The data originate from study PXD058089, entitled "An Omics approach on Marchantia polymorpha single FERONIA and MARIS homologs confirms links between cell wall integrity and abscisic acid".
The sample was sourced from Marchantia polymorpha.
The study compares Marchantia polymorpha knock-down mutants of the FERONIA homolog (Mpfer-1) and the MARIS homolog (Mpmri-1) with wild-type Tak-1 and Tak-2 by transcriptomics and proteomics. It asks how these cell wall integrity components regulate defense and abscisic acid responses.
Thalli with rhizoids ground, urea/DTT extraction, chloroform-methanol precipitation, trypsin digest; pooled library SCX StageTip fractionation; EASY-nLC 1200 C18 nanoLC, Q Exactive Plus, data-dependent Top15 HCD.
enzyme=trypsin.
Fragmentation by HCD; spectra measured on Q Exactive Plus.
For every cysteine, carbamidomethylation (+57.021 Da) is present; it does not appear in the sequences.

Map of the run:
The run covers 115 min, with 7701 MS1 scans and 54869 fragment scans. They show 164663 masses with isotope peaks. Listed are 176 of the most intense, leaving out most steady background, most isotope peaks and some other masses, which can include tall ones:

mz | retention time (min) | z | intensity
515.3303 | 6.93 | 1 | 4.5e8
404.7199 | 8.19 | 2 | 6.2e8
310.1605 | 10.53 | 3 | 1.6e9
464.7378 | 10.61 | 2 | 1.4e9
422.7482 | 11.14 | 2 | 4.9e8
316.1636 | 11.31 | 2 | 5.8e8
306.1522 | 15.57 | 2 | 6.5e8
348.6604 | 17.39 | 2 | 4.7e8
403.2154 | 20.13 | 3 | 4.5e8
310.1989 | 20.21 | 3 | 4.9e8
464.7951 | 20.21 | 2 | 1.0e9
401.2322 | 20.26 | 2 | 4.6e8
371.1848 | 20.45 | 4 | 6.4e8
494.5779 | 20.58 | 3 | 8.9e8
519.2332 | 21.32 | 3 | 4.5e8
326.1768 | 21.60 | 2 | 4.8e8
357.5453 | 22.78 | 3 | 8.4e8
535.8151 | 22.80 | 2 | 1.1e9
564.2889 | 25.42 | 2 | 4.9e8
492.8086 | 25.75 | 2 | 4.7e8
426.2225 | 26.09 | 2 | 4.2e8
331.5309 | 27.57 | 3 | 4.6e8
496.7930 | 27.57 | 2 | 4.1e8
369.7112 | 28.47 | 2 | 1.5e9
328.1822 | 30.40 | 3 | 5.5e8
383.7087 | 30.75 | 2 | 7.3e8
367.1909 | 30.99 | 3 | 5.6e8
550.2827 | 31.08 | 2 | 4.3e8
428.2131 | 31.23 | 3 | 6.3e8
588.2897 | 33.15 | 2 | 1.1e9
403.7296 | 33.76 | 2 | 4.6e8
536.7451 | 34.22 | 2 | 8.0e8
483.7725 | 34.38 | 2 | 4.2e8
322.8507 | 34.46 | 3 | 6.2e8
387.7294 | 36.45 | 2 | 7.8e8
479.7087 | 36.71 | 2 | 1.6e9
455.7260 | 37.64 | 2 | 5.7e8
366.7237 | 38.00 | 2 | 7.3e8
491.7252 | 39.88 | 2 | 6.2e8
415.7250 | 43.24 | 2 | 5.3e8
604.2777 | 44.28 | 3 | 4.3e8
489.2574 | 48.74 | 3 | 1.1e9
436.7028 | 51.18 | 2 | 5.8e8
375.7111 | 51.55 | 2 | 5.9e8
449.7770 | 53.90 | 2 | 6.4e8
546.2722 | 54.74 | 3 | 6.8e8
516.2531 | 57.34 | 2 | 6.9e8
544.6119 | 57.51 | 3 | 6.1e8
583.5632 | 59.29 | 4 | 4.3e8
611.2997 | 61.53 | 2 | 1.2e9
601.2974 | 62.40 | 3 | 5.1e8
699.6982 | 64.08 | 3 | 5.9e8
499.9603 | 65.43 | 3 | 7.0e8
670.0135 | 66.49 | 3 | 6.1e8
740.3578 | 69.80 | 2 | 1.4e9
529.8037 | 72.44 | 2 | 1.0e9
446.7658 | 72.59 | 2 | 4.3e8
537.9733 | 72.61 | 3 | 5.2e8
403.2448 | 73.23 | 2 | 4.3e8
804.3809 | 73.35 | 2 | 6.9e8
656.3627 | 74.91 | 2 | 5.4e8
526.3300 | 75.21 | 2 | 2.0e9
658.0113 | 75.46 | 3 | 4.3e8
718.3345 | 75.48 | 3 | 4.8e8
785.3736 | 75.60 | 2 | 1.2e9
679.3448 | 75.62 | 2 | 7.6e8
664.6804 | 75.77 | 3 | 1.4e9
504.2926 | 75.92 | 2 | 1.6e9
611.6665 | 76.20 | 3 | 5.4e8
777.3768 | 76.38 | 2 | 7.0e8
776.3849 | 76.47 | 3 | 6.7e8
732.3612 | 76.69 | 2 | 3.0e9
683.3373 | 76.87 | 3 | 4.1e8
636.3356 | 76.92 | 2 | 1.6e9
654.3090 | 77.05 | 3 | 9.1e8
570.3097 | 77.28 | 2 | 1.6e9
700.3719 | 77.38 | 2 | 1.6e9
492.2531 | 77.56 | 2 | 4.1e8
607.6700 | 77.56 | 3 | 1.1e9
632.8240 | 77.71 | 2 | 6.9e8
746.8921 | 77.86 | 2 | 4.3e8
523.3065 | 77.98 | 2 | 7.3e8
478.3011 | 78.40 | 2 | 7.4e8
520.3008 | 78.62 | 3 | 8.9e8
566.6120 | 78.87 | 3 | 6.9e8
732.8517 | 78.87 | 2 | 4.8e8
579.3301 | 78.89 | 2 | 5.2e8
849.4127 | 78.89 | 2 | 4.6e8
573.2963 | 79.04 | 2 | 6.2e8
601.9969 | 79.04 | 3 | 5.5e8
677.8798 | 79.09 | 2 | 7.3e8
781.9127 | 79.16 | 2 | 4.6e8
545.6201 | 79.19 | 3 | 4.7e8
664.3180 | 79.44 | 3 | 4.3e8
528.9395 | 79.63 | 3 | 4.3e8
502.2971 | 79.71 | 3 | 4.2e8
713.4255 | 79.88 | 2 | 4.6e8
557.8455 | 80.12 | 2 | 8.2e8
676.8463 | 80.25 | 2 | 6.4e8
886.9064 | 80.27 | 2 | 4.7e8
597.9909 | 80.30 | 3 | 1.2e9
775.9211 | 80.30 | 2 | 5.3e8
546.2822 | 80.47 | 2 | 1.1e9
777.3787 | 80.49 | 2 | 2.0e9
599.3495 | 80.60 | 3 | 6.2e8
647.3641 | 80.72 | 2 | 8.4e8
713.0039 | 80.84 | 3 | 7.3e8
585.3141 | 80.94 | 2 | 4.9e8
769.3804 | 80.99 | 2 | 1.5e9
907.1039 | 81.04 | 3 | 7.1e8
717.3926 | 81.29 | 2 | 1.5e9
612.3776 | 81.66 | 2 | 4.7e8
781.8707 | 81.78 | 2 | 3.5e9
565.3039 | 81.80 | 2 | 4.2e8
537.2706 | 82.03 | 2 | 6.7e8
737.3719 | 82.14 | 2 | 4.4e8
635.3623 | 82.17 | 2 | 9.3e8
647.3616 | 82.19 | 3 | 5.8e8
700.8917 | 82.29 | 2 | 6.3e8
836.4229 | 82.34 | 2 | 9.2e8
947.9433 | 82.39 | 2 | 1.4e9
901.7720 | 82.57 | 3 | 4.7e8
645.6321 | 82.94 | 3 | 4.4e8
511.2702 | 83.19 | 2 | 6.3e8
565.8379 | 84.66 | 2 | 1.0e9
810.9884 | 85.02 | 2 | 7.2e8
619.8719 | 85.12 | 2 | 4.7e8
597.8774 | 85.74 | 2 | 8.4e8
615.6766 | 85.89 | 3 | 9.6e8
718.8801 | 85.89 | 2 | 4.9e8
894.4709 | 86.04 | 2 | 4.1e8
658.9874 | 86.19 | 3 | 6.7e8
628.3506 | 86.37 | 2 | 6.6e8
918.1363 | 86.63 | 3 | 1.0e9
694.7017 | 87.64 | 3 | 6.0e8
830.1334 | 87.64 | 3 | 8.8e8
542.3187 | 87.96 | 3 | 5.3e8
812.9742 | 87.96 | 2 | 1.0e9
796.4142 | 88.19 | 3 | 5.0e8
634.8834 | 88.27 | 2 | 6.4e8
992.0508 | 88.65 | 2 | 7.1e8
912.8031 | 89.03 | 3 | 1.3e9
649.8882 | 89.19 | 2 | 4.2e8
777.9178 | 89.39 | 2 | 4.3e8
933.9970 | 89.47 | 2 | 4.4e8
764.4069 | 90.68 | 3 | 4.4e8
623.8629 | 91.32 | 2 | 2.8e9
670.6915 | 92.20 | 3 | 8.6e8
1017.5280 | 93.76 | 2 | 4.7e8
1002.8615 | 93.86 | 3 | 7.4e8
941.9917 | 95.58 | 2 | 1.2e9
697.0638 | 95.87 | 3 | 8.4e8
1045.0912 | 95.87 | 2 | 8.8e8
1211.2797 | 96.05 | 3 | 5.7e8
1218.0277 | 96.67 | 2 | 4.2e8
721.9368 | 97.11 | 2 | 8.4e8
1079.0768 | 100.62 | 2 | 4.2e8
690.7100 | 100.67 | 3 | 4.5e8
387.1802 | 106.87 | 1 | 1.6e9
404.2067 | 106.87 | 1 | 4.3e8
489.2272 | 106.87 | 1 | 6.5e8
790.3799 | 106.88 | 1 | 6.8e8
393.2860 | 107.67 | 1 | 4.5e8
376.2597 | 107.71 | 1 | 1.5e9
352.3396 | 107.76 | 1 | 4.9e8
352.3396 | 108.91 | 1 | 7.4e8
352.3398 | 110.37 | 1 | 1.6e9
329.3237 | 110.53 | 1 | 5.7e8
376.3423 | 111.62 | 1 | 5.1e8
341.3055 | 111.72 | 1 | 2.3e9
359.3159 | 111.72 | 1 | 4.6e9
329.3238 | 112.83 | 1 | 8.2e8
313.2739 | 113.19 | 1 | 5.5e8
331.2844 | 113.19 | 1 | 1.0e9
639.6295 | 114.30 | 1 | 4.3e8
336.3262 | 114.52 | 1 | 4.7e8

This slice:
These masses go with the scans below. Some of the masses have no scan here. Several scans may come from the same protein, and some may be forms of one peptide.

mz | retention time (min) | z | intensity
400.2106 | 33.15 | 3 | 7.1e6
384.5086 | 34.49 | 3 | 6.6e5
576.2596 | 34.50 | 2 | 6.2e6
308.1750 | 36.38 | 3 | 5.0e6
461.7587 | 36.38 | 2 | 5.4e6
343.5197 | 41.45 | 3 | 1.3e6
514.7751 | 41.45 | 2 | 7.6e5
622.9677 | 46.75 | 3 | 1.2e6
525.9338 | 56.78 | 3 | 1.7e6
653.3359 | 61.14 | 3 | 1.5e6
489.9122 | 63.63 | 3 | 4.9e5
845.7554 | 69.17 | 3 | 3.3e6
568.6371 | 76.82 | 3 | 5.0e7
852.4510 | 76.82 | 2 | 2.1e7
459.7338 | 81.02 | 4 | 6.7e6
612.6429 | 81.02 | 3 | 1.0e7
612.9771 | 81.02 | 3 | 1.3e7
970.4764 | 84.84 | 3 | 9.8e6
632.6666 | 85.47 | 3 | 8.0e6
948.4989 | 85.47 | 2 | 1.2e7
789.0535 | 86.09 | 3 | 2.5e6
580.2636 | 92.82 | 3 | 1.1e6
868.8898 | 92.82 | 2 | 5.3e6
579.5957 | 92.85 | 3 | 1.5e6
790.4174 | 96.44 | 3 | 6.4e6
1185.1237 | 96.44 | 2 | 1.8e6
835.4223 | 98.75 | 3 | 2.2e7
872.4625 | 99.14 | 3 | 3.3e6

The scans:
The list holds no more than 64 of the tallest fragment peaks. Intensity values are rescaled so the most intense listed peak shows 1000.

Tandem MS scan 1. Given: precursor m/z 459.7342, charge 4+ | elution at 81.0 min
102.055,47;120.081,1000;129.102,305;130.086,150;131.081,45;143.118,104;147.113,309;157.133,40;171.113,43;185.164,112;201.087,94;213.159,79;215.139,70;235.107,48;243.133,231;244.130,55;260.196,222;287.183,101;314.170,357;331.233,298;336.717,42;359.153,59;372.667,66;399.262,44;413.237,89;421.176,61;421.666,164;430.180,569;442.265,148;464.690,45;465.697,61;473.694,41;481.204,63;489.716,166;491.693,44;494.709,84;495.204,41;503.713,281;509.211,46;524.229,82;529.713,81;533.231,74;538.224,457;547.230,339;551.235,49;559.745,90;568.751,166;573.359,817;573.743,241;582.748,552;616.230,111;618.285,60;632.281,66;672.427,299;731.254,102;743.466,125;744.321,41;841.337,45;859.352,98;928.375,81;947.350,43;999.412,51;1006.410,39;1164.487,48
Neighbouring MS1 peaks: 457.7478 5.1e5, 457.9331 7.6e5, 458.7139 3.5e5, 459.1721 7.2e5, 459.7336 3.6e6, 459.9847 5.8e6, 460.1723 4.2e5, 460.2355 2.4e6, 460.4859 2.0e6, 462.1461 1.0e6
Call: KDGRGDDDFSAVIEALK, probability 99%
Protein: 6-phosphogluconate dehydrogenase NADP-binding domain-containing protein (AXG93_2338s1100, A0A176VJ23)
Peak identities:
147.113,y1
260.196,y2
331.233,y3
573.359,y5
287.183,y5^2
672.427,y6
336.717,y6^2
743.466,y7
244.130,b2
744.321,b7
372.667,b7^2
859.352,b8
430.180,b8^2
1006.410,b9
503.713,b9^2
547.230,b10^2
1164.487,b11
582.748,b11^2
632.281,b12^2
129.102,y1-18
130.086,y1-17
442.265,y4-18
841.337,b8-18
421.176,b8-18^2
421.666,b8-17^2
494.709,b9-18^2
495.204,b9-17^2
538.224,b10-18^2
573.743,b11-18^2
143.118,AV-28 internal
171.113,AV internal
185.164,VI-28 internal
201.087,EA internal
213.159,VI internal
215.139,IE-28 internal
235.107,FS internal
243.133,IE internal
314.170,IEA internal
413.237,AVIE internal
102.055,immonium E
120.081,immonium F

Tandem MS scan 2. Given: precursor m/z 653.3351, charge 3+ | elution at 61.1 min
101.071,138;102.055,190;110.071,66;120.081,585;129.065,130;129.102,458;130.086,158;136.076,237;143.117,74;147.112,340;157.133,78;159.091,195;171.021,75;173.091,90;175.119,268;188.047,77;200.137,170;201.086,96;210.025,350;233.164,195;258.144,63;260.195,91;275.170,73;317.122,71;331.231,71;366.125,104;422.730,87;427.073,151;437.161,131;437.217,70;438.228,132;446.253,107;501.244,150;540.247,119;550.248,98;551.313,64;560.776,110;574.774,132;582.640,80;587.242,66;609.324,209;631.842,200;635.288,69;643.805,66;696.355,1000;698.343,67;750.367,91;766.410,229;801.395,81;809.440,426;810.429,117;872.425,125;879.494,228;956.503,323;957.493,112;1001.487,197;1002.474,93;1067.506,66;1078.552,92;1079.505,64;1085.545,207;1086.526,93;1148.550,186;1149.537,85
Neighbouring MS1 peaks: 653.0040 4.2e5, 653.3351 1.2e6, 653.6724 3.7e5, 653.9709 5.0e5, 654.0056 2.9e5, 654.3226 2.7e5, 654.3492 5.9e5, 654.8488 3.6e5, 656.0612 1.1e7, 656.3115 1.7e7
Call: KKTEEQGAEFISYDALK selected as M+1, probability 99%
Protein: Nucleoporin autopeptidase (AXG93_2490s1180, A0A176W5L6)
Peak identities:
147.112,y1
260.195,y2
331.231,y3
446.253,y4
609.324,y5
696.355,y6
809.440,y7
956.503,y8
1085.545,y9
129.102,b2^2
801.395,b7
872.425,b8
1001.487,b9
501.244,b9^2
1148.550,b10
574.774,b10^2
130.086,y1-17
129.065,GA internal
173.091,AE-28 internal
201.086,AE internal
366.125,SYD internal
437.161,SYDA internal
101.071,immonium Q
102.055,immonium E
120.081,immonium F
136.076,immonium Y

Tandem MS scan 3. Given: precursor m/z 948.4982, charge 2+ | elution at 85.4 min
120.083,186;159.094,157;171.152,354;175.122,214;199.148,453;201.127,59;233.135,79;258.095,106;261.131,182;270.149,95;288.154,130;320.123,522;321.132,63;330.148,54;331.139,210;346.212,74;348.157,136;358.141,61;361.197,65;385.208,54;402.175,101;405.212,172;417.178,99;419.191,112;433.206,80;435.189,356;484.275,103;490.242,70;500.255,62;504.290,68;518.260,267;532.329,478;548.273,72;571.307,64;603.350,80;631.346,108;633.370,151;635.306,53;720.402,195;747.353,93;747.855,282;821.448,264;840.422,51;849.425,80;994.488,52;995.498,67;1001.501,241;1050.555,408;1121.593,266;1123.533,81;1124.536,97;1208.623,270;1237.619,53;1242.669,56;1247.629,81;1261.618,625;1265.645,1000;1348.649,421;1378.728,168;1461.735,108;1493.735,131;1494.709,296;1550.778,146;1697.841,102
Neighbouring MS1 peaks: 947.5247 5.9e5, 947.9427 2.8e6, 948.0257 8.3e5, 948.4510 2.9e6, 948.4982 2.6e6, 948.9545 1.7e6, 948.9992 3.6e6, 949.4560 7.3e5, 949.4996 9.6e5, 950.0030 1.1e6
Call: VVFGDIGSATQTSTPFLR, probability 99%
Protein: Peptidase A1 domain-containing protein (AXG93_374s1190, A0A176WKC4)
Peak identities:
633.370,y5
720.402,y6
821.448,y7
1050.555,y9
1121.593,y10
1208.623,y11
1265.645,y12
1378.728,y13
1550.778,y15
1697.841,y16
849.425,y16^2
346.212,b3
518.260,b5
631.346,b6
1247.629,y12-18
840.422,y16-18^2
603.350,a6
320.123,FGD internal
419.191,VFGD internal
433.206,FGDI internal
Probably co-isolated: SGWAPCIEFDTQGAVTR (2+), giving b3 331.139, b4 402.175, y9 994.488, y10 1123.533

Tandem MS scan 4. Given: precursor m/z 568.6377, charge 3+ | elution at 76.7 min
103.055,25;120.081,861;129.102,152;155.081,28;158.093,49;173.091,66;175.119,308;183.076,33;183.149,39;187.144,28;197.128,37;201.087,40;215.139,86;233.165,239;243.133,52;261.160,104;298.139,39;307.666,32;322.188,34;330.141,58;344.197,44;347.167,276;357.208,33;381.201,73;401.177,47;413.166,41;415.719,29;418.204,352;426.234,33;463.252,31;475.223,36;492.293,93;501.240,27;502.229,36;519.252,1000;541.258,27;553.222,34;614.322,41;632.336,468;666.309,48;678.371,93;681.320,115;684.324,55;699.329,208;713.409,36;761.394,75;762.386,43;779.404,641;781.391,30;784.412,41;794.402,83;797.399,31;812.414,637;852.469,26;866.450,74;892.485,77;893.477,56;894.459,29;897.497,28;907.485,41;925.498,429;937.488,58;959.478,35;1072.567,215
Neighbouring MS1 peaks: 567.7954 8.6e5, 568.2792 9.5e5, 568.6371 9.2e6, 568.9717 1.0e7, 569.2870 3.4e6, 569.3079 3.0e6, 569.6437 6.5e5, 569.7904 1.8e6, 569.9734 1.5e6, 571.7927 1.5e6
Call: KPAEDGTLIFLTAGDR, probability 99%
Protein: 6-phosphogluconate dehydrogenase NADP-binding domain-containing protein (AXG93_2338s1100, A0A176VJ23)
Peak identities:
175.119,y1
347.167,y3
418.204,y4
519.252,y5
632.336,y6
779.404,y7
892.485,y8
426.234,b4
541.258,b5
699.329,b7
812.414,b8
925.498,b9
463.252,b9^2
1072.567,b10
158.093,y1-17
330.141,y3-17
401.177,y4-17
501.240,y5-18
502.229,y5-17
614.322,y6-18
307.666,y6-18^2
761.394,y7-18
381.201,y7-18^2
681.320,b7-18
794.402,b8-18
907.485,b9-18
155.081,TA-18 internal
173.091,TA internal
183.076,AE-18 internal
187.144,TL-28 internal
197.128,TL-18 internal
201.087,AE internal
215.139,TL internal
233.165,IF-28 internal
261.160,IF internal
298.139,PAE internal
413.166,PAED internal
120.081,immonium F

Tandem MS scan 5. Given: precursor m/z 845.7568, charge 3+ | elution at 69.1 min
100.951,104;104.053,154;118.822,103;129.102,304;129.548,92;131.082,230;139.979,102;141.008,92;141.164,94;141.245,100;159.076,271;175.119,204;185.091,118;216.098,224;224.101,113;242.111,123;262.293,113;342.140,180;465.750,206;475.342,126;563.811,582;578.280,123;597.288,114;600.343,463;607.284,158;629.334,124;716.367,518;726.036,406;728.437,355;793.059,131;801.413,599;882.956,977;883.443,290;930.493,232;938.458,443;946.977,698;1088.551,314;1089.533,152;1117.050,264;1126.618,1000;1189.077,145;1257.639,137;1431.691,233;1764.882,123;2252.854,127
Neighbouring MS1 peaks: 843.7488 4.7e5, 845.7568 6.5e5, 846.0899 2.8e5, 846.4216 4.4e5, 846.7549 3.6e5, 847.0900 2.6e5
Call: SAGSGPSVQYGISSMPVSDKPTQVR, probability 99%
Protein: Nucleoporin autopeptidase (AXG93_2490s1180, A0A176W5L6)
Peak identities:
175.119,y1
600.343,y5
728.437,y6
930.493,y8
465.750,y8^2
1126.618,y10
563.811,y10^2
1257.639,y11
629.334,y11^2
716.367,y13^2
801.413,y15^2
1764.882,y16
882.956,y16^2
946.977,y17^2
1088.551,y20^2
1117.050,y21^2
1189.077,y23^2
793.059,y23^3
159.076,b2
216.098,b3
938.458,y17-17^2
342.140,b5-18
131.082,a2
185.091,PS internal
224.101,SGP-18 internal
242.111,SGP internal
104.053,immonium M

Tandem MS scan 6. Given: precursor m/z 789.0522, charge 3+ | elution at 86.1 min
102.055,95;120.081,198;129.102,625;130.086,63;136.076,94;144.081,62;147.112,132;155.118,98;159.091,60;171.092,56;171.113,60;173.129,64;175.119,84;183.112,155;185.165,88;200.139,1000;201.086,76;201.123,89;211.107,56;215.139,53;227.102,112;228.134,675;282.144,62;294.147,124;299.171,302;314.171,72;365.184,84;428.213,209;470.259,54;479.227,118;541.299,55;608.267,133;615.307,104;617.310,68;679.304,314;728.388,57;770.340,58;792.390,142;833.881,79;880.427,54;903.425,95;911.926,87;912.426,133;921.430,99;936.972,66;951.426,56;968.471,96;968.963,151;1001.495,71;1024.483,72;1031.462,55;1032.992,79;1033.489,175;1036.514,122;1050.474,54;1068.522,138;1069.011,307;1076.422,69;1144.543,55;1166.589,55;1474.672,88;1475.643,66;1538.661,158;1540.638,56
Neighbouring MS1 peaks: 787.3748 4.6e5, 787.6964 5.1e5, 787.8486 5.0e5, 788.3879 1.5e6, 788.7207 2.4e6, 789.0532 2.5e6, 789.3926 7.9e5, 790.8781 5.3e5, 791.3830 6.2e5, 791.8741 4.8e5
Call: NLAEMGVKPEDFELLAENAM[Oxidation]K, probability 98%
Protein: Alcohol dehydrogenase 4 (AXG93_215s1150, A0A176W181)
Peak identities:
147.112,y1
294.147,y2
365.184,y3
479.227,y4
608.267,y5
679.304,y6
792.390,y7
228.134,b2
299.171,b3
428.213,b4
129.102,y1-18
130.086,y1-17
615.307,y6-64
728.388,y7-64
211.107,b2-17
282.144,b3-17
200.139,a2
201.086,AE internal
227.102,PE internal
314.171,LAE internal
102.055,immonium E
120.081,immonium F

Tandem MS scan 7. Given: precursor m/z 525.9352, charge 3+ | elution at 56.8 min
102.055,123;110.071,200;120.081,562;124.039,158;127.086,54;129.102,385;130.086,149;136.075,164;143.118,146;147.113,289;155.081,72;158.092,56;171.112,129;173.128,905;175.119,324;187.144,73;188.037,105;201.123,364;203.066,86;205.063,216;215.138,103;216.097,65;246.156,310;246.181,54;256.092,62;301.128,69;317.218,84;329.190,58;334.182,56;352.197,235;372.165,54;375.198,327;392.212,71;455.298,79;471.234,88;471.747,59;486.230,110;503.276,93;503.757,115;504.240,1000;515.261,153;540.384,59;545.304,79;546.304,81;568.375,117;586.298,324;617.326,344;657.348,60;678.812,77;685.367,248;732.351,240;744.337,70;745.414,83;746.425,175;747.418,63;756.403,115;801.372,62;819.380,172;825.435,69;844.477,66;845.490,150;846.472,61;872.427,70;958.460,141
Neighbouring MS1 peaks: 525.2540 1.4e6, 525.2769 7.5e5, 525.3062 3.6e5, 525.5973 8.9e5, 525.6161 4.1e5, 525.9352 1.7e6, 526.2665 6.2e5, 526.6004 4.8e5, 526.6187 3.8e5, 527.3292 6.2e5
Call: TIHYAVASDIEEAR selected as M+1, probability 99%
Protein: Uncharacterized protein (AXG93_2210s1170, A0A176VXX0)
Peak identities:
175.119,y1
246.156,y2
375.198,y3
504.240,y4
617.326,y5
732.351,y6
819.380,y7
215.138,b2
352.197,b3
515.261,b4
586.298,b5
685.367,b6
756.403,b7
958.460,b9
158.092,y1-17
486.230,y4-18
801.372,y7-18
187.144,a2
143.118,AV-28 internal
171.112,AV internal
203.066,SD internal
301.128,HY internal
372.165,HYA internal
471.234,HYAV internal
102.055,immonium E
110.071,immonium H
136.075,immonium Y

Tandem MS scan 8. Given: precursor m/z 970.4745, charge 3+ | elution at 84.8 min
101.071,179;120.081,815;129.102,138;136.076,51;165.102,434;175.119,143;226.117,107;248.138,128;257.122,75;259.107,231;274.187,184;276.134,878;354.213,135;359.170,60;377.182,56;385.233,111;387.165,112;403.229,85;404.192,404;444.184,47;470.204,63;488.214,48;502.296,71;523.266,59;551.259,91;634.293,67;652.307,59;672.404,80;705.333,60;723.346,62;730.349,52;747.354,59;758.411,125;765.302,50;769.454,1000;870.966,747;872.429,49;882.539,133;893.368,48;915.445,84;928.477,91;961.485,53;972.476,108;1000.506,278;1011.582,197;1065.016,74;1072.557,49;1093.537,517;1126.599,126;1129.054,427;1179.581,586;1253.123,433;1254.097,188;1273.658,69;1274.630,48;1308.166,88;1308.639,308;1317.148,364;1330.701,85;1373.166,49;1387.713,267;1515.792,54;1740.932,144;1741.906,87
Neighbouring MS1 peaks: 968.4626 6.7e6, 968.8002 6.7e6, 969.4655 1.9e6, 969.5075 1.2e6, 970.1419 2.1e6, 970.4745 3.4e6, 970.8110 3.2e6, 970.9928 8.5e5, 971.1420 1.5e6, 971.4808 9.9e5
Call: FQQFTAGEGSDPQKGGFDELPGLVEVR selected as M+1, probability 99%
Protein: DUF1995 domain-containing protein (AXG93_4085s1120, A0A176WJB0)
Peak identities:
175.119,y1
274.187,y2
403.229,y3
502.296,y4
672.404,y6
769.454,y7
385.233,y7^2
882.539,y8
1011.582,y9
1126.599,y10
1330.701,y12
1387.713,y13
758.411,y14^2
1740.932,y16
870.966,y16^2
928.477,y17^2
1000.506,y19^2
1065.016,y20^2
1093.537,y21^2
1129.054,y22^2
1179.581,y23^2
1253.123,y24^2
1317.148,y25^2
276.134,b2
404.192,b3
551.259,b4
652.307,b5
723.346,b6
1308.639,y25-17^2
259.107,b2-17
387.165,b3-17
634.293,b5-18
705.333,b6-18
248.138,a2
523.266,a4
226.117,PQ internal
257.122,QQ internal
354.213,PQK internal
359.170,QFT-18 internal
377.182,QFT internal
101.071,immonium Q
120.081,immonium F

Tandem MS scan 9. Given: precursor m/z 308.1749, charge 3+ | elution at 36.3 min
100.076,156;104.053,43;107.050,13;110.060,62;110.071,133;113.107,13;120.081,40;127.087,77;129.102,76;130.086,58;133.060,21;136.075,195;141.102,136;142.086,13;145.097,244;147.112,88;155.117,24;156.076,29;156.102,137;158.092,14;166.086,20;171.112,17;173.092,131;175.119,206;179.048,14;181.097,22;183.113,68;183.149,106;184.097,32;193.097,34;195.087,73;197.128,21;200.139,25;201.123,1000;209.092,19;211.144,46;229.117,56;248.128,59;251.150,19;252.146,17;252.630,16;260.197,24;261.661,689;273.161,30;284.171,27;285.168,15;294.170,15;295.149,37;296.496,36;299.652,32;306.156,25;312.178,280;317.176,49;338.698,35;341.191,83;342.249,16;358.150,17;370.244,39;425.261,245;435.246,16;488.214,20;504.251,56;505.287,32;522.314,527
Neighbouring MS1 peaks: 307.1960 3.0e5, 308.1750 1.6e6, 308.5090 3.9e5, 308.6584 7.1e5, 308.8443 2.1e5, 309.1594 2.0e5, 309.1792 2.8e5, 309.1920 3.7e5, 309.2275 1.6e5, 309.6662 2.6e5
Call: DIATPLHR, probability 99%
Protein: Nucleoporin autopeptidase (AXG93_2490s1180, A0A176W5L6)
Peak identities:
175.119,y1
312.178,y2
425.261,y3
522.314,y4
261.661,y4^2
229.117,b2
158.092,y1-17
294.170,y2-18
295.149,y2-17
505.287,y4-17
338.698,y6-18^2
201.123,a2
145.097,AT-28 internal
173.092,AT internal
183.149,PL-28 internal
211.144,PL internal
251.150,LH internal
110.071,immonium H

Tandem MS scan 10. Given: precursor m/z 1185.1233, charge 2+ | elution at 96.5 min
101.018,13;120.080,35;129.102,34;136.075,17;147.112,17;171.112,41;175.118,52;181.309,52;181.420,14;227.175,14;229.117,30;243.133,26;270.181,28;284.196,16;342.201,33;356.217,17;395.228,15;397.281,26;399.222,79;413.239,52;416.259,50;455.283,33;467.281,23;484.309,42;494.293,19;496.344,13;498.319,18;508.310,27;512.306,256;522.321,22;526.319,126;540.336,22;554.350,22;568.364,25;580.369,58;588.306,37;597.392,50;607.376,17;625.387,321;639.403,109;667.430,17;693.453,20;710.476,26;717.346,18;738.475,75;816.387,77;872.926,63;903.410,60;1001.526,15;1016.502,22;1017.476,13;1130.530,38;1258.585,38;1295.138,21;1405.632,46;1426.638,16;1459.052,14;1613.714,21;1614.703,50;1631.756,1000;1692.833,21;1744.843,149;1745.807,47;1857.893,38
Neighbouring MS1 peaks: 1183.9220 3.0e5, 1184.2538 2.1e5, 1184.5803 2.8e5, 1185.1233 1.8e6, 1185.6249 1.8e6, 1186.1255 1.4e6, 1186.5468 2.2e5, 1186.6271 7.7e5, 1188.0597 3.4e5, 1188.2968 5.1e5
Call: AVVELLLPEFQNLGEEGDQIR, probability 99%
Protein: DUF1995 domain-containing protein (AXG93_4085s1120, A0A176WJB0)
Peak identities:
175.118,y1
416.259,y3
588.306,y5
717.346,y6
903.410,y8
1016.502,y9
1130.530,y10
1258.585,y11
1631.756,y14
816.387,y14^2
1744.843,y15
872.926,y15^2
171.112,b2
270.181,b3
399.222,b4
512.306,b5
625.387,b6
738.475,b7
494.293,b5-18
607.376,b6-18
484.309,a5
597.392,a6
710.476,a7
227.175,LL internal
229.117,VE internal
243.133,EL internal
342.201,VEL internal
356.217,ELL internal
455.283,VELL internal
120.080,immonium F

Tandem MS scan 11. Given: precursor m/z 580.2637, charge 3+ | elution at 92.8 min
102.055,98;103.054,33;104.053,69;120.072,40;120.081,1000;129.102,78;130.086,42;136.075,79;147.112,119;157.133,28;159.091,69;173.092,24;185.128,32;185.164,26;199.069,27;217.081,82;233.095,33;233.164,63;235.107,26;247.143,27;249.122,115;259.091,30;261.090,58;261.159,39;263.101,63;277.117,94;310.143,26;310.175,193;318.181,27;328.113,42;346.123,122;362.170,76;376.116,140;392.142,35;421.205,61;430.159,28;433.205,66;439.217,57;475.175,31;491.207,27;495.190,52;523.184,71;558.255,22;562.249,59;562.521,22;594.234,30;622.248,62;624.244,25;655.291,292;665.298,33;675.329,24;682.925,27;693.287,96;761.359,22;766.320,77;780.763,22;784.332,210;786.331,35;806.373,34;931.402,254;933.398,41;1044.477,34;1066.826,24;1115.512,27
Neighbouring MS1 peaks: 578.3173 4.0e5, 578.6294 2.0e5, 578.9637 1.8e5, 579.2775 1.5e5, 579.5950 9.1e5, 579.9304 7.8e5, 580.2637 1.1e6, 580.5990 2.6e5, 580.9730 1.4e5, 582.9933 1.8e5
Call: MEDFVALFESEEYK selected as M+2, probability 99%
Protein: EthD domain-containing protein (Mp_1g08330, A0AAF6AMW8)
Peak identities:
147.112,y1
310.175,y2
439.217,y3
655.291,y5
784.332,y6
931.402,y7
1044.477,y8
1115.512,y9
261.090,b2
376.116,b3
523.184,b4
622.248,b5
693.287,b6
806.373,b7
129.102,y1-18
130.086,y1-17
421.205,y3-18
766.320,y6-18
233.095,a2
495.190,a4
665.298,a6
157.133,AL-28 internal
185.128,AL internal
199.069,ES-18 internal
217.081,ES internal
233.164,LF-28 internal
235.107,DF-28 internal
247.143,FV internal
249.122,FE-28 internal
259.091,EE internal
261.159,LF internal
263.101,DF internal
277.117,FE internal
318.181,FVA internal
328.113,ESE-18 internal
346.123,ESE internal
362.170,DFV internal
392.142,EDF internal
433.205,DFVA internal
102.055,immonium E
104.053,immonium M
120.081,immonium F
136.075,immonium Y

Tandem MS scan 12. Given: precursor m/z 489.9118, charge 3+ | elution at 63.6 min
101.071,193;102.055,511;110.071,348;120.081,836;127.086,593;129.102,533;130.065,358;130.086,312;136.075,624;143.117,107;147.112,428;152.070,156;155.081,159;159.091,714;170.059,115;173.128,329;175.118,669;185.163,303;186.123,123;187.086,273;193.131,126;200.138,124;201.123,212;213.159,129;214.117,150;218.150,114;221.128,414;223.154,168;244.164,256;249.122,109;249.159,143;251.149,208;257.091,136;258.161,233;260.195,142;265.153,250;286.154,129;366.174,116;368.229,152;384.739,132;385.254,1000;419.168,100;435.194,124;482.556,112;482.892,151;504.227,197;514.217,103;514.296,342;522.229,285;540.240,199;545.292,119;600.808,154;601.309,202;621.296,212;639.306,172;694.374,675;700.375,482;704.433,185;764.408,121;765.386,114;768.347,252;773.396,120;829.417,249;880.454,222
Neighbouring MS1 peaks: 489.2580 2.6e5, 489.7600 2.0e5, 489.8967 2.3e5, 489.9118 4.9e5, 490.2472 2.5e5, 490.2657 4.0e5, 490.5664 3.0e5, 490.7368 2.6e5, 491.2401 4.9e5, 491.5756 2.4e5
Call: HIDSSVEWEPIR, probability 99%
Protein: Uncharacterized protein (AXG93_2210s1170, A0A176VXX0)
Peak identities:
175.118,y1
385.254,y3
193.131,y3^2
514.296,y4
700.375,y5
829.417,y6
251.149,b2
366.174,b3
540.240,b5
639.306,b6
768.347,b7
368.229,y3-17
435.194,b4-18
522.229,b5-18
621.296,b6-18
223.154,a2
102.055,immonium E
110.071,immonium H
159.091,immonium W

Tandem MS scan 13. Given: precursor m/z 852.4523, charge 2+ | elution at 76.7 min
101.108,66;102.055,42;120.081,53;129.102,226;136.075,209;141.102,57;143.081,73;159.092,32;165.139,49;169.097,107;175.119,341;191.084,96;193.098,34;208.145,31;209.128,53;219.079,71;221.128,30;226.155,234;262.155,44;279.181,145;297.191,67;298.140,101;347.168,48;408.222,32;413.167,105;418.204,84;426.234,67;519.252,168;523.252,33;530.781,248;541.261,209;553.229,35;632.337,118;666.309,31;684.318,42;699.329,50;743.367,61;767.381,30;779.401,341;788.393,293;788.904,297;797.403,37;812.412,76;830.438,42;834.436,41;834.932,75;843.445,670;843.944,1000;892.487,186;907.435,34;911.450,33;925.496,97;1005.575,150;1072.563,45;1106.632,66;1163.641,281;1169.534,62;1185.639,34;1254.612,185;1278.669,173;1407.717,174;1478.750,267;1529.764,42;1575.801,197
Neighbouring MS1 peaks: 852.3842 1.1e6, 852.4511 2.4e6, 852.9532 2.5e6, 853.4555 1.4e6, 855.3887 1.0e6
Same neutral mass as scan 4, at another charge and at about the same time. Recurring here: scan 4's b10, y1, y3, y4, y5, y6, y7 and y8.
Call: KPAEDGTLIFLTAGDR, probability 99%
Protein: 6-phosphogluconate dehydrogenase NADP-binding domain-containing protein (AXG93_2338s1100, A0A176VJ23)
Peak identities:
175.119,y1
347.168,y3
418.204,y4
519.252,y5
632.337,y6
779.401,y7
892.487,y8
1005.575,y9
1106.632,y10
1163.641,y11
1278.669,y12
1407.717,y13
1478.750,y14
1575.801,y15
226.155,b2
297.191,b3
426.234,b4
541.261,b5
699.329,b7
812.412,b8
925.496,b9
1072.563,b10
1185.639,b11
208.145,b2-18
209.128,b2-17
279.181,b3-18
408.222,b4-18
523.252,b5-18
101.108,a1
843.445,parent-18^2
843.944,parent-17^2
141.102,PA-28 internal
169.097,PA internal
298.140,PAE internal
413.167,PAED internal
102.055,immonium E
120.081,immonium F

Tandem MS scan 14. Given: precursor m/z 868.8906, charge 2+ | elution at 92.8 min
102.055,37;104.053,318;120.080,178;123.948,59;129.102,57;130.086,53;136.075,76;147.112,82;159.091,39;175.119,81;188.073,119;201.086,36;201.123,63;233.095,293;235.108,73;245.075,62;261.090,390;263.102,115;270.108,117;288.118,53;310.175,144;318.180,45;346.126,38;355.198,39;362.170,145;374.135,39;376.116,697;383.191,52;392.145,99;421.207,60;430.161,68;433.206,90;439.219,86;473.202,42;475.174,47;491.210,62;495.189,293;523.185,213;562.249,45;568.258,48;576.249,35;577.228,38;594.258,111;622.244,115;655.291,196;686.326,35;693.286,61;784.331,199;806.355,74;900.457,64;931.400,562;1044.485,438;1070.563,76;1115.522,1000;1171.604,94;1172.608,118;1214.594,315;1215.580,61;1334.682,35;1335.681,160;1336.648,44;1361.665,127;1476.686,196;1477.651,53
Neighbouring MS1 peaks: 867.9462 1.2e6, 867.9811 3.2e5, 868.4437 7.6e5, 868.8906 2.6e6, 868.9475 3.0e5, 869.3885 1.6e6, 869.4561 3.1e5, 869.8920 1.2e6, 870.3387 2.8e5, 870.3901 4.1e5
Call: MEDFVALFESEEYK, probability 99%
Protein: EthD domain-containing protein (Mp_1g08330, A0AAF6AMW8)
Peak identities:
147.112,y1
310.175,y2
439.219,y3
568.258,y4
655.291,y5
784.331,y6
931.400,y7
1044.485,y8
1115.522,y9
1214.594,y10
1361.665,y11
1476.686,y12
261.090,b2
376.116,b3
523.185,b4
693.286,b6
129.102,y1-18
130.086,y1-17
421.207,y3-18
233.095,a2
495.189,a4
235.108,DF-28 internal
245.075,ED internal
263.102,DF internal
318.180,FVA internal
346.126,ESE internal
362.170,DFV internal
374.135,EDF-18 internal
392.145,EDF internal
433.206,DFVA internal
491.210,EDFV internal
102.055,immonium E
104.053,immonium M
120.080,immonium F
136.075,immonium Y

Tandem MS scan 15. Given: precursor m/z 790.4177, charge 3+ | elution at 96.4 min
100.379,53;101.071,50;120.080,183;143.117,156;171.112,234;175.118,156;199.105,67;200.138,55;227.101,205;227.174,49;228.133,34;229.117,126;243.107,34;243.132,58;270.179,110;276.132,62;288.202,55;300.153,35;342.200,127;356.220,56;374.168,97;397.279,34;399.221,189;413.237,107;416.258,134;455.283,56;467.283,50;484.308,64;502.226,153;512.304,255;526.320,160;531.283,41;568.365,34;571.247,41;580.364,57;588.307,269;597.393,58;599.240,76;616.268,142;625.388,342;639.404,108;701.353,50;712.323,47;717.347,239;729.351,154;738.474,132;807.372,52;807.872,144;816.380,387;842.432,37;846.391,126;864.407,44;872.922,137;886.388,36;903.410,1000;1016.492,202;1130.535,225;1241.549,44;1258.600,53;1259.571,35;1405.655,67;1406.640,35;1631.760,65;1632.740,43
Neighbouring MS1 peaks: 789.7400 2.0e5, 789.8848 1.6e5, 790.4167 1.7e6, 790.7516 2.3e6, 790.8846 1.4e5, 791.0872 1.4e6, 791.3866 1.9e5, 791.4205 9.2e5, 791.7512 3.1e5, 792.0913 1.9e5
The same neutral mass as scan 10, at another charge and at about the same time. The peaks in common include that scan's y6, y8, y9, y10, y11, y14, y14^2 and y15^2.
Call: AVVELLLPEFQNLGEEGDQIR, probability 99%
Protein: DUF1995 domain-containing protein (AXG93_4085s1120, A0A176WJB0)
Peak identities:
175.118,y1
288.202,y2
416.258,y3
531.283,y4
588.307,y5
717.347,y6
846.391,y7
903.410,y8
1016.492,y9
1130.535,y10
1258.600,y11
1405.655,y12
1631.760,y14
816.380,y14^2
872.922,y15^2
171.112,b2
270.179,b3
399.221,b4
512.304,b5
625.388,b6
738.474,b7
886.388,y8-17
807.372,y14-18^2
807.872,y14-17^2
864.407,y15-17^2
143.117,a2
484.308,a5
597.393,a6
199.105,PE-28 internal
200.138,NL-28 internal
227.101,PE internal
227.174,LL internal
228.133,NL internal
229.117,VE internal
243.107,QN internal
243.132,EL internal
276.132,FQ internal
300.153,LGE internal
342.200,VEL internal
374.168,PEF internal
455.283,VELL internal
502.226,PEFQ internal
616.268,PEFQN internal
729.351,PEFQNL internal
101.071,immonium Q
120.080,immonium F

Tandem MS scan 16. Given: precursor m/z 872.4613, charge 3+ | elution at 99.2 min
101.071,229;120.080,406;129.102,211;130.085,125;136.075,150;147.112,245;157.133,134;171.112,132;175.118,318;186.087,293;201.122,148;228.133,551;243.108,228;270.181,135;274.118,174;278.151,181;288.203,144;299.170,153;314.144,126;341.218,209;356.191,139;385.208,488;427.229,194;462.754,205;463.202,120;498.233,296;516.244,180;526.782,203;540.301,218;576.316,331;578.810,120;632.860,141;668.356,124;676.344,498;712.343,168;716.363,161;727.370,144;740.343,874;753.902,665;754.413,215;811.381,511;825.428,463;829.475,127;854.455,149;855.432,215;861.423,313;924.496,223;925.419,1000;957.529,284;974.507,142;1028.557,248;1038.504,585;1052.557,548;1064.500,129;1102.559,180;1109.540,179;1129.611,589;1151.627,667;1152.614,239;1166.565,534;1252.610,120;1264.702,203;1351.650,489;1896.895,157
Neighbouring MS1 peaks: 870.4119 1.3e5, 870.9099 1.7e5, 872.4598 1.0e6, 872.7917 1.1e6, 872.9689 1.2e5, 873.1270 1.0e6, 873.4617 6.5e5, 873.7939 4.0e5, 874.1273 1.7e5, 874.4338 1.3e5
Call: VGLDPETIVQVIGQGAINAPM[Oxidation]FAMK, probability 95%
Protein: 6-phosphogluconate dehydrogenase NADP-binding domain-containing protein (AXG93_2338s1100, A0A176VJ23)
Peak identities:
147.112,y1
278.151,y2
740.343,y6
811.381,y7
925.419,y8
1038.504,y9
1109.540,y10
1166.565,y11
1351.650,y13
270.181,b3
385.208,b4
712.343,b7
825.428,b8
924.496,b9
1052.557,b10
1151.627,b11
1264.702,b12
130.085,y1-17
676.344,y6-64
861.423,y8-64
974.507,y9-64
1102.559,y11-64
129.102,a2
171.112,GL internal
186.087,GQ internal
228.133,VQ internal
243.108,GQG internal
299.170,IGQ internal
314.144,GQGA internal
341.218,IVQ internal
356.191,IGQG internal
463.202,APM[Oxidation]F internal
540.301,PETIV internal
668.356,PETIVQ internal
101.071,immonium Q
120.080,immonium F

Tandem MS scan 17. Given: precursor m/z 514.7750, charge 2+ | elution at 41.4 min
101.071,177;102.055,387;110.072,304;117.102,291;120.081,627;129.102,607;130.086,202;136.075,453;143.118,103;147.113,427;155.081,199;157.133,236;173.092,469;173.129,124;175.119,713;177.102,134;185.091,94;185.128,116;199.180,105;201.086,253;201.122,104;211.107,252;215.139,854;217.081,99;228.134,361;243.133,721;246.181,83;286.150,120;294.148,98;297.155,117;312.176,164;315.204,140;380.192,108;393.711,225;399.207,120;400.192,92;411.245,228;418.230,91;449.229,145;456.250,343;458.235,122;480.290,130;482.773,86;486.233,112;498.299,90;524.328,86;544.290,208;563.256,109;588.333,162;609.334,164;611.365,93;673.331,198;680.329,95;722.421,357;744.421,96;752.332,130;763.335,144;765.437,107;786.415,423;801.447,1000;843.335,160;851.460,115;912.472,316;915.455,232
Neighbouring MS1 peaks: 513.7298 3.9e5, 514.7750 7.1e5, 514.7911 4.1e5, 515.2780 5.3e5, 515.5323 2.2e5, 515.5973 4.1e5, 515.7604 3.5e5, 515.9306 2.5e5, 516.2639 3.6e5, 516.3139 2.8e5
Call: LELEHLM[Oxidation]K, probability 99%
Protein: Nucleoporin autopeptidase (AXG93_2490s1180, A0A176W5L6)
Peak identities:
147.113,y1
294.148,y2
544.290,y4
673.331,y5
786.415,y6
393.711,y6^2
915.455,y7
458.235,y7^2
243.133,b2
129.102,y1-18
130.086,y1-17
480.290,y4-64
609.334,y5-64
722.421,y6-64
851.460,y7-64
449.229,y7-18^2
215.139,a2
482.773,parent-64^2
380.192,LEH internal
102.055,immonium E
110.072,immonium H

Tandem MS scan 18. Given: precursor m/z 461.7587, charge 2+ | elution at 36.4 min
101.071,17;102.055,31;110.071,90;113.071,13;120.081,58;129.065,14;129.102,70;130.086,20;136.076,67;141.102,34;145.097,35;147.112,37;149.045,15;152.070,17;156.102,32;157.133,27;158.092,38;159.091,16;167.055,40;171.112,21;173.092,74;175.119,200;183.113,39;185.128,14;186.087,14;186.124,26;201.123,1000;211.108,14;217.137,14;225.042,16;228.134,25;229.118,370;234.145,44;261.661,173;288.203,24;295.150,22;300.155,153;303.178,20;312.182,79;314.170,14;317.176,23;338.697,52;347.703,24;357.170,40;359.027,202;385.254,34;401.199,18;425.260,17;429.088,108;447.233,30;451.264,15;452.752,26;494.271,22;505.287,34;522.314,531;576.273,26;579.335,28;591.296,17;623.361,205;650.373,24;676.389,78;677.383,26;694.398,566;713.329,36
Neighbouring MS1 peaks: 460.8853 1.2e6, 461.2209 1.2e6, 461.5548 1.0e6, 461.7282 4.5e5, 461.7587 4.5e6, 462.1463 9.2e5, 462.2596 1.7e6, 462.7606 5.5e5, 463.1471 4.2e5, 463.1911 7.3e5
Same neutral mass as scan 9, at another charge and at about the same time. Shared peaks include scan 9's b2, y1, y3, y4 and y4^2.
Call: DIATPLHR, probability 99%
Protein: Nucleoporin autopeptidase (AXG93_2490s1180, A0A176W5L6)
Peak identities:
175.119,y1
425.260,y3
522.314,y4
261.661,y4^2
623.361,y5
694.398,y6
347.703,y6^2
229.118,b2
300.155,b3
401.199,b4
158.092,y1-17
295.150,y2-17
505.287,y4-17
303.178,y5-18^2
676.389,y6-18
338.697,y6-18^2
211.108,b2-18
201.123,a2
452.752,parent-18^2
145.097,AT-28 internal
157.133,IA-28 internal
173.092,AT internal
185.128,IA internal
110.071,immonium H

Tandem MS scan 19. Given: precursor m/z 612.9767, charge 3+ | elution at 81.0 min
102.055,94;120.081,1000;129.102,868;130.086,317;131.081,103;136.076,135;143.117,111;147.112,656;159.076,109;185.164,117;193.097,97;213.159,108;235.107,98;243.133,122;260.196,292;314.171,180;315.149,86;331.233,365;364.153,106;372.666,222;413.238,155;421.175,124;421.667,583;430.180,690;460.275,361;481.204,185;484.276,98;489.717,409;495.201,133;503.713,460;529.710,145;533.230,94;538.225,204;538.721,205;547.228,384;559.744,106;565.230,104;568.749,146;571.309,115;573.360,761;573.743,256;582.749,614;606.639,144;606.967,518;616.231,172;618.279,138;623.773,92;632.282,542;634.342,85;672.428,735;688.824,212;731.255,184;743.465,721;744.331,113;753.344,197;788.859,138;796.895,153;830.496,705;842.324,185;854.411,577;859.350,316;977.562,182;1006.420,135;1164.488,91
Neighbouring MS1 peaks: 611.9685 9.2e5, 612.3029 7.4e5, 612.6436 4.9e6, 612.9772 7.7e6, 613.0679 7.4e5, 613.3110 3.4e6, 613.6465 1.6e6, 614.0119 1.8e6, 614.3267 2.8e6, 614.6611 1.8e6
Call: KDGRGDDDFSAVIEALK selected as M+1, probability 99%
Protein: 6-phosphogluconate dehydrogenase NADP-binding domain-containing protein (AXG93_2338s1100, A0A176VJ23)
Peak identities:
147.112,y1
260.196,y2
331.233,y3
460.275,y4
573.360,y5
672.428,y6
743.465,y7
830.496,y8
977.562,y9
796.895,y15^2
854.411,y16^2
315.149,b6^2
744.331,b7
372.666,b7^2
859.350,b8
430.180,b8^2
1006.420,b9
503.713,b9^2
547.228,b10^2
1164.488,b11
582.749,b11^2
632.282,b12^2
688.824,b13^2
753.344,b14^2
788.859,b15^2
129.102,y1-18
130.086,y1-17
364.153,b7-17^2
842.324,b8-17
421.175,b8-18^2
421.667,b8-17^2
495.201,b9-17^2
538.225,b10-18^2
538.721,b10-17^2
573.743,b11-18^2
623.773,b12-17^2
606.639,parent-18^3
606.967,parent-17^3
131.081,SA-28 internal
159.076,SA internal
185.164,VI-28 internal
213.159,VI internal
235.107,FS internal
243.133,IE internal
314.171,IEA internal
413.238,AVIE internal
102.055,immonium E
120.081,immonium F

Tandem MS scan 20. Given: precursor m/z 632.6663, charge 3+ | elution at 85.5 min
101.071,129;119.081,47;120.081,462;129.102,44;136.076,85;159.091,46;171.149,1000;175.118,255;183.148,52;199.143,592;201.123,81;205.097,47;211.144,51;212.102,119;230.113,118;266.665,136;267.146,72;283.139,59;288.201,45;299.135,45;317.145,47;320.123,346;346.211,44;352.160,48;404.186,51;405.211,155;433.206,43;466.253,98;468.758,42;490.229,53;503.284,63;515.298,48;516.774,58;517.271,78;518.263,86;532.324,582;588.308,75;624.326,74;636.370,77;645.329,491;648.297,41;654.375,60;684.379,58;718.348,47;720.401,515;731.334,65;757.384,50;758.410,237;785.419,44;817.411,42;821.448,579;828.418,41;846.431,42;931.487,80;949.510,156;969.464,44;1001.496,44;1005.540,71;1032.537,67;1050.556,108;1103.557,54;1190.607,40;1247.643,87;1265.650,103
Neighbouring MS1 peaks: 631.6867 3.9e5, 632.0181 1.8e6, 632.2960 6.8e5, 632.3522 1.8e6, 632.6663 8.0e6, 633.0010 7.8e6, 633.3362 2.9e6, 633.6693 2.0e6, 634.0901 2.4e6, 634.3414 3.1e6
The same neutral mass as scan 3, in a different charge state and at about the same time. Recurring here: scan 3's b3, b5, y6, y7, y9 and y12.
Call: VVFGDIGSATQTSTPFLR, probability 99%
Protein: Peptidase A1 domain-containing protein (AXG93_374s1190, A0A176WKC4)
Peak identities:
175.118,y1
288.201,y2
532.324,y4
266.665,y4^2
720.401,y6
821.448,y7
949.510,y8
1050.556,y9
1265.650,y12
199.143,b2
346.211,b3
518.263,b5
846.431,b9
515.298,y4-17
931.487,y8-18
466.253,y8-18^2
1032.537,y9-18
516.774,y9-18^2
517.271,y9-17^2
1190.607,y11-18
1247.643,y12-18
624.326,y12-18^2
757.384,b8-18
828.418,b9-18
171.149,a2
205.097,FG internal
212.102,TQ-18 internal
230.113,TQ internal
299.135,QTS-18 internal
317.145,QTS internal
320.123,FGD internal
433.206,FGDI internal
101.071,immonium Q
120.081,immonium F

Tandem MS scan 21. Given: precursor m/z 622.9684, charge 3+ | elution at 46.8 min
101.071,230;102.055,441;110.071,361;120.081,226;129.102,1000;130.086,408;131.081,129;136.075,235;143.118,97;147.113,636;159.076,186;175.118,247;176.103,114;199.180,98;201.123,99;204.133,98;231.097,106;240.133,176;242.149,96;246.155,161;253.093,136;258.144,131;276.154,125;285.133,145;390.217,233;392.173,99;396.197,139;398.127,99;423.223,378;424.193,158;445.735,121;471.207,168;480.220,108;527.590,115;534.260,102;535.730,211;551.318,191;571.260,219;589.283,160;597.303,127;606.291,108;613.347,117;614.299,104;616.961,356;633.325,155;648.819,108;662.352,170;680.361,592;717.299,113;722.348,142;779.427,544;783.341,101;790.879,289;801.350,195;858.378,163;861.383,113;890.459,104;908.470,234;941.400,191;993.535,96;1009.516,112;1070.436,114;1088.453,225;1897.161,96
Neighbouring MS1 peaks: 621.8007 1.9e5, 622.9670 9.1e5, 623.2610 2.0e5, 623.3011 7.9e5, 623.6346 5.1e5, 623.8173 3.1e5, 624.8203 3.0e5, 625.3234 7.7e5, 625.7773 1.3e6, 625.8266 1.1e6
Call: TGQHFTEGTEVEKFEK, probability 99%
Protein: Nucleoporin autopeptidase (AXG93_2490s1180, A0A176W5L6)
Peak identities:
147.113,y1
276.154,y2
423.223,y3
551.318,y4
680.361,y5
779.427,y6
390.217,y6^2
908.470,y7
1009.516,y8
648.819,y11^2
722.348,y12^2
790.879,y13^2
527.590,y13^3
159.076,b2
424.193,b4
571.260,b5
801.350,b7
858.378,b8
1088.453,b10
129.102,y1-18
130.086,y1-17
258.144,y2-18
662.352,y5-18
890.459,y7-18
445.735,y7-18^2
589.283,y10-18^2
783.341,b7-18
392.173,b7-18^2
941.400,b9-18
471.207,b9-18^2
535.730,b10-18^2
131.081,a2
396.197,a4
616.961,parent-18^3
231.097,TE internal
285.133,HF internal
101.071,immonium Q
102.055,immonium E
110.071,immonium H
120.081,immonium F

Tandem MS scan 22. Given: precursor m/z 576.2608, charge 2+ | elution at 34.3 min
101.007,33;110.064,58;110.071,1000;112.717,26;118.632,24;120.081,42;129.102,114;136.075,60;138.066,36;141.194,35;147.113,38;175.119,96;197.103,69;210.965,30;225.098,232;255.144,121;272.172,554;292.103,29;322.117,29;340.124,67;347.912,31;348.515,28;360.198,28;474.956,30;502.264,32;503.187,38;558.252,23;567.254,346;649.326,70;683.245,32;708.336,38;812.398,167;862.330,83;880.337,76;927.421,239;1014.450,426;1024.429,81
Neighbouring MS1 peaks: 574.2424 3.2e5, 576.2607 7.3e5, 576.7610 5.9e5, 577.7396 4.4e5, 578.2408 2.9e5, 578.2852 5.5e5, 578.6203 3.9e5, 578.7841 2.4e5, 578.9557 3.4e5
Call: HSDYFTEPR, probability 99%
Protein: Nucleoporin autopeptidase (AXG93_2490s1180, A0A176W5L6)
Peak identities:
175.119,y1
272.172,y2
502.264,y4
649.326,y5
812.398,y6
927.421,y7
1014.450,y8
225.098,b2
340.124,b3
503.187,b4
880.337,b7
255.144,y2-17
322.117,b3-18
862.330,b7-18
197.103,a2
567.254,parent-18^2
110.071,immonium H
120.081,immonium F
136.075,immonium Y

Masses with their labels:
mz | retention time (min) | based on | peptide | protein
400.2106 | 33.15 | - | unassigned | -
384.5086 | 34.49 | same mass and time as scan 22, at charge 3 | HSDYFTEPR | Nucleoporin autopeptidase (A0A176W5L6)
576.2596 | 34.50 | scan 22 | HSDYFTEPR | Nucleoporin autopeptidase (A0A176W5L6)
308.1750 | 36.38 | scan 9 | DIATPLHR | Nucleoporin autopeptidase (A0A176W5L6)
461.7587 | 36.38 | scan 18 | DIATPLHR | Nucleoporin autopeptidase (A0A176W5L6)
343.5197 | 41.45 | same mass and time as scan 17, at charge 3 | LELEHLM[Oxidation]K | Nucleoporin autopeptidase (A0A176W5L6)
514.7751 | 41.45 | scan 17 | LELEHLM[Oxidation]K | Nucleoporin autopeptidase (A0A176W5L6)
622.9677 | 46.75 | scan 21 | TGQHFTEGTEVEKFEK | Nucleoporin autopeptidase (A0A176W5L6)
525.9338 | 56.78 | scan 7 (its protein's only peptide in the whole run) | TIHYAVASDIEEAR selected as M+1 | Uncharacterized protein (A0A176VXX0) (rests on one peptide)
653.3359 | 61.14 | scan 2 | KKTEEQGAEFISYDALK selected as M+1 | Nucleoporin autopeptidase (A0A176W5L6)
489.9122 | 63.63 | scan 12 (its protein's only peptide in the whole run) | HIDSSVEWEPIR | Uncharacterized protein (A0A176VXX0) (rests on one peptide)
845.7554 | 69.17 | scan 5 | SAGSGPSVQYGISSMPVSDKPTQVR | Nucleoporin autopeptidase (A0A176W5L6)
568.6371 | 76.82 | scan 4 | KPAEDGTLIFLTAGDR | 6-phosphogluconate dehydrogenase NADP-binding domain-containing protein (A0A176VJ23)
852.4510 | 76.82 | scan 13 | KPAEDGTLIFLTAGDR | 6-phosphogluconate dehydrogenase NADP-binding domain-containing protein (A0A176VJ23)
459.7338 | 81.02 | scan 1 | KDGRGDDDFSAVIEALK | 6-phosphogluconate dehydrogenase NADP-binding domain-containing protein (A0A176VJ23)
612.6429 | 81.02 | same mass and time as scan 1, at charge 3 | KDGRGDDDFSAVIEALK | 6-phosphogluconate dehydrogenase NADP-binding domain-containing protein (A0A176VJ23)
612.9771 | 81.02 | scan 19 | KDGRGDDDFSAVIEALK selected as M+1 | 6-phosphogluconate dehydrogenase NADP-binding domain-containing protein (A0A176VJ23)
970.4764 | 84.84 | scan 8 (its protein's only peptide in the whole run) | FQQFTAGEGSDPQKGGFDELPGLVEVR selected as M+1 | DUF1995 domain-containing protein (A0A176WJB0) (rests on one peptide)
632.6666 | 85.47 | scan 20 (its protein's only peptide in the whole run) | VVFGDIGSATQTSTPFLR | Peptidase A1 domain-containing protein (A0A176WKC4) (rests on one peptide)
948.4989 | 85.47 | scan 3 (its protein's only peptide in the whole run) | VVFGDIGSATQTSTPFLR | Peptidase A1 domain-containing protein (A0A176WKC4) (rests on one peptide)
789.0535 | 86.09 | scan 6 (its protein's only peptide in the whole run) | NLAEMGVKPEDFELLAENAM[Oxidation]K | Alcohol dehydrogenase 4 (A0A176W181) (rests on one peptide)
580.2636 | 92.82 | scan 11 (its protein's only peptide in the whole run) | MEDFVALFESEEYK selected as M+2 | EthD domain-containing protein (A0AAF6AMW8) (rests on one peptide)
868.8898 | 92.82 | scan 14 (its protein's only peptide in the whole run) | MEDFVALFESEEYK | EthD domain-containing protein (A0AAF6AMW8) (rests on one peptide)
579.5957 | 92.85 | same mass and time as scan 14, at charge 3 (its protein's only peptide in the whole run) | MEDFVALFESEEYK | EthD domain-containing protein (A0AAF6AMW8) (rests on one peptide)
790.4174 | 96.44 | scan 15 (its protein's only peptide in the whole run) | AVVELLLPEFQNLGEEGDQIR | DUF1995 domain-containing protein (A0A176WJB0) (rests on one peptide)
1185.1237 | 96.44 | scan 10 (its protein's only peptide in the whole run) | AVVELLLPEFQNLGEEGDQIR | DUF1995 domain-containing protein (A0A176WJB0) (rests on one peptide)
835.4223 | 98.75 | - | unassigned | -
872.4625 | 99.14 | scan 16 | VGLDPETIVQVIGQGAINAPM[Oxidation]FAMK | 6-phosphogluconate dehydrogenase NADP-binding domain-containing protein (A0A176VJ23)

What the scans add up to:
- Scans 1, 4, 13, 16 and 19: 3 peptides of 6-phosphogluconate dehydrogenase NADP-binding domain-containing protein (AXG93_2338s1100, A0A176VJ23). These scans cover residues 210-225, 279-303 and 354-370 of its 370 residues.
- Scans 2, 5, 9, 17, 18, 21 and 22: 6 peptides of Nucleoporin autopeptidase (AXG93_2490s1180, A0A176W5L6). These scans cover residues 645-669, 752-759, 863-871, 960-975, 979-995 and 1755-1762 of its 1932 residues.
- Scans 7 and 12: 2 peptides of Uncharacterized protein (AXG93_2210s1170, A0A176VXX0). These scans cover residues 211-222 and 379-392 of its 480 residues.
- Scans 8, 10 and 15: 2 peptides of DUF1995 domain-containing protein (AXG93_4085s1120, A0A176WJB0). These scans cover residues 77-103 and 148-168 of its 380 residues.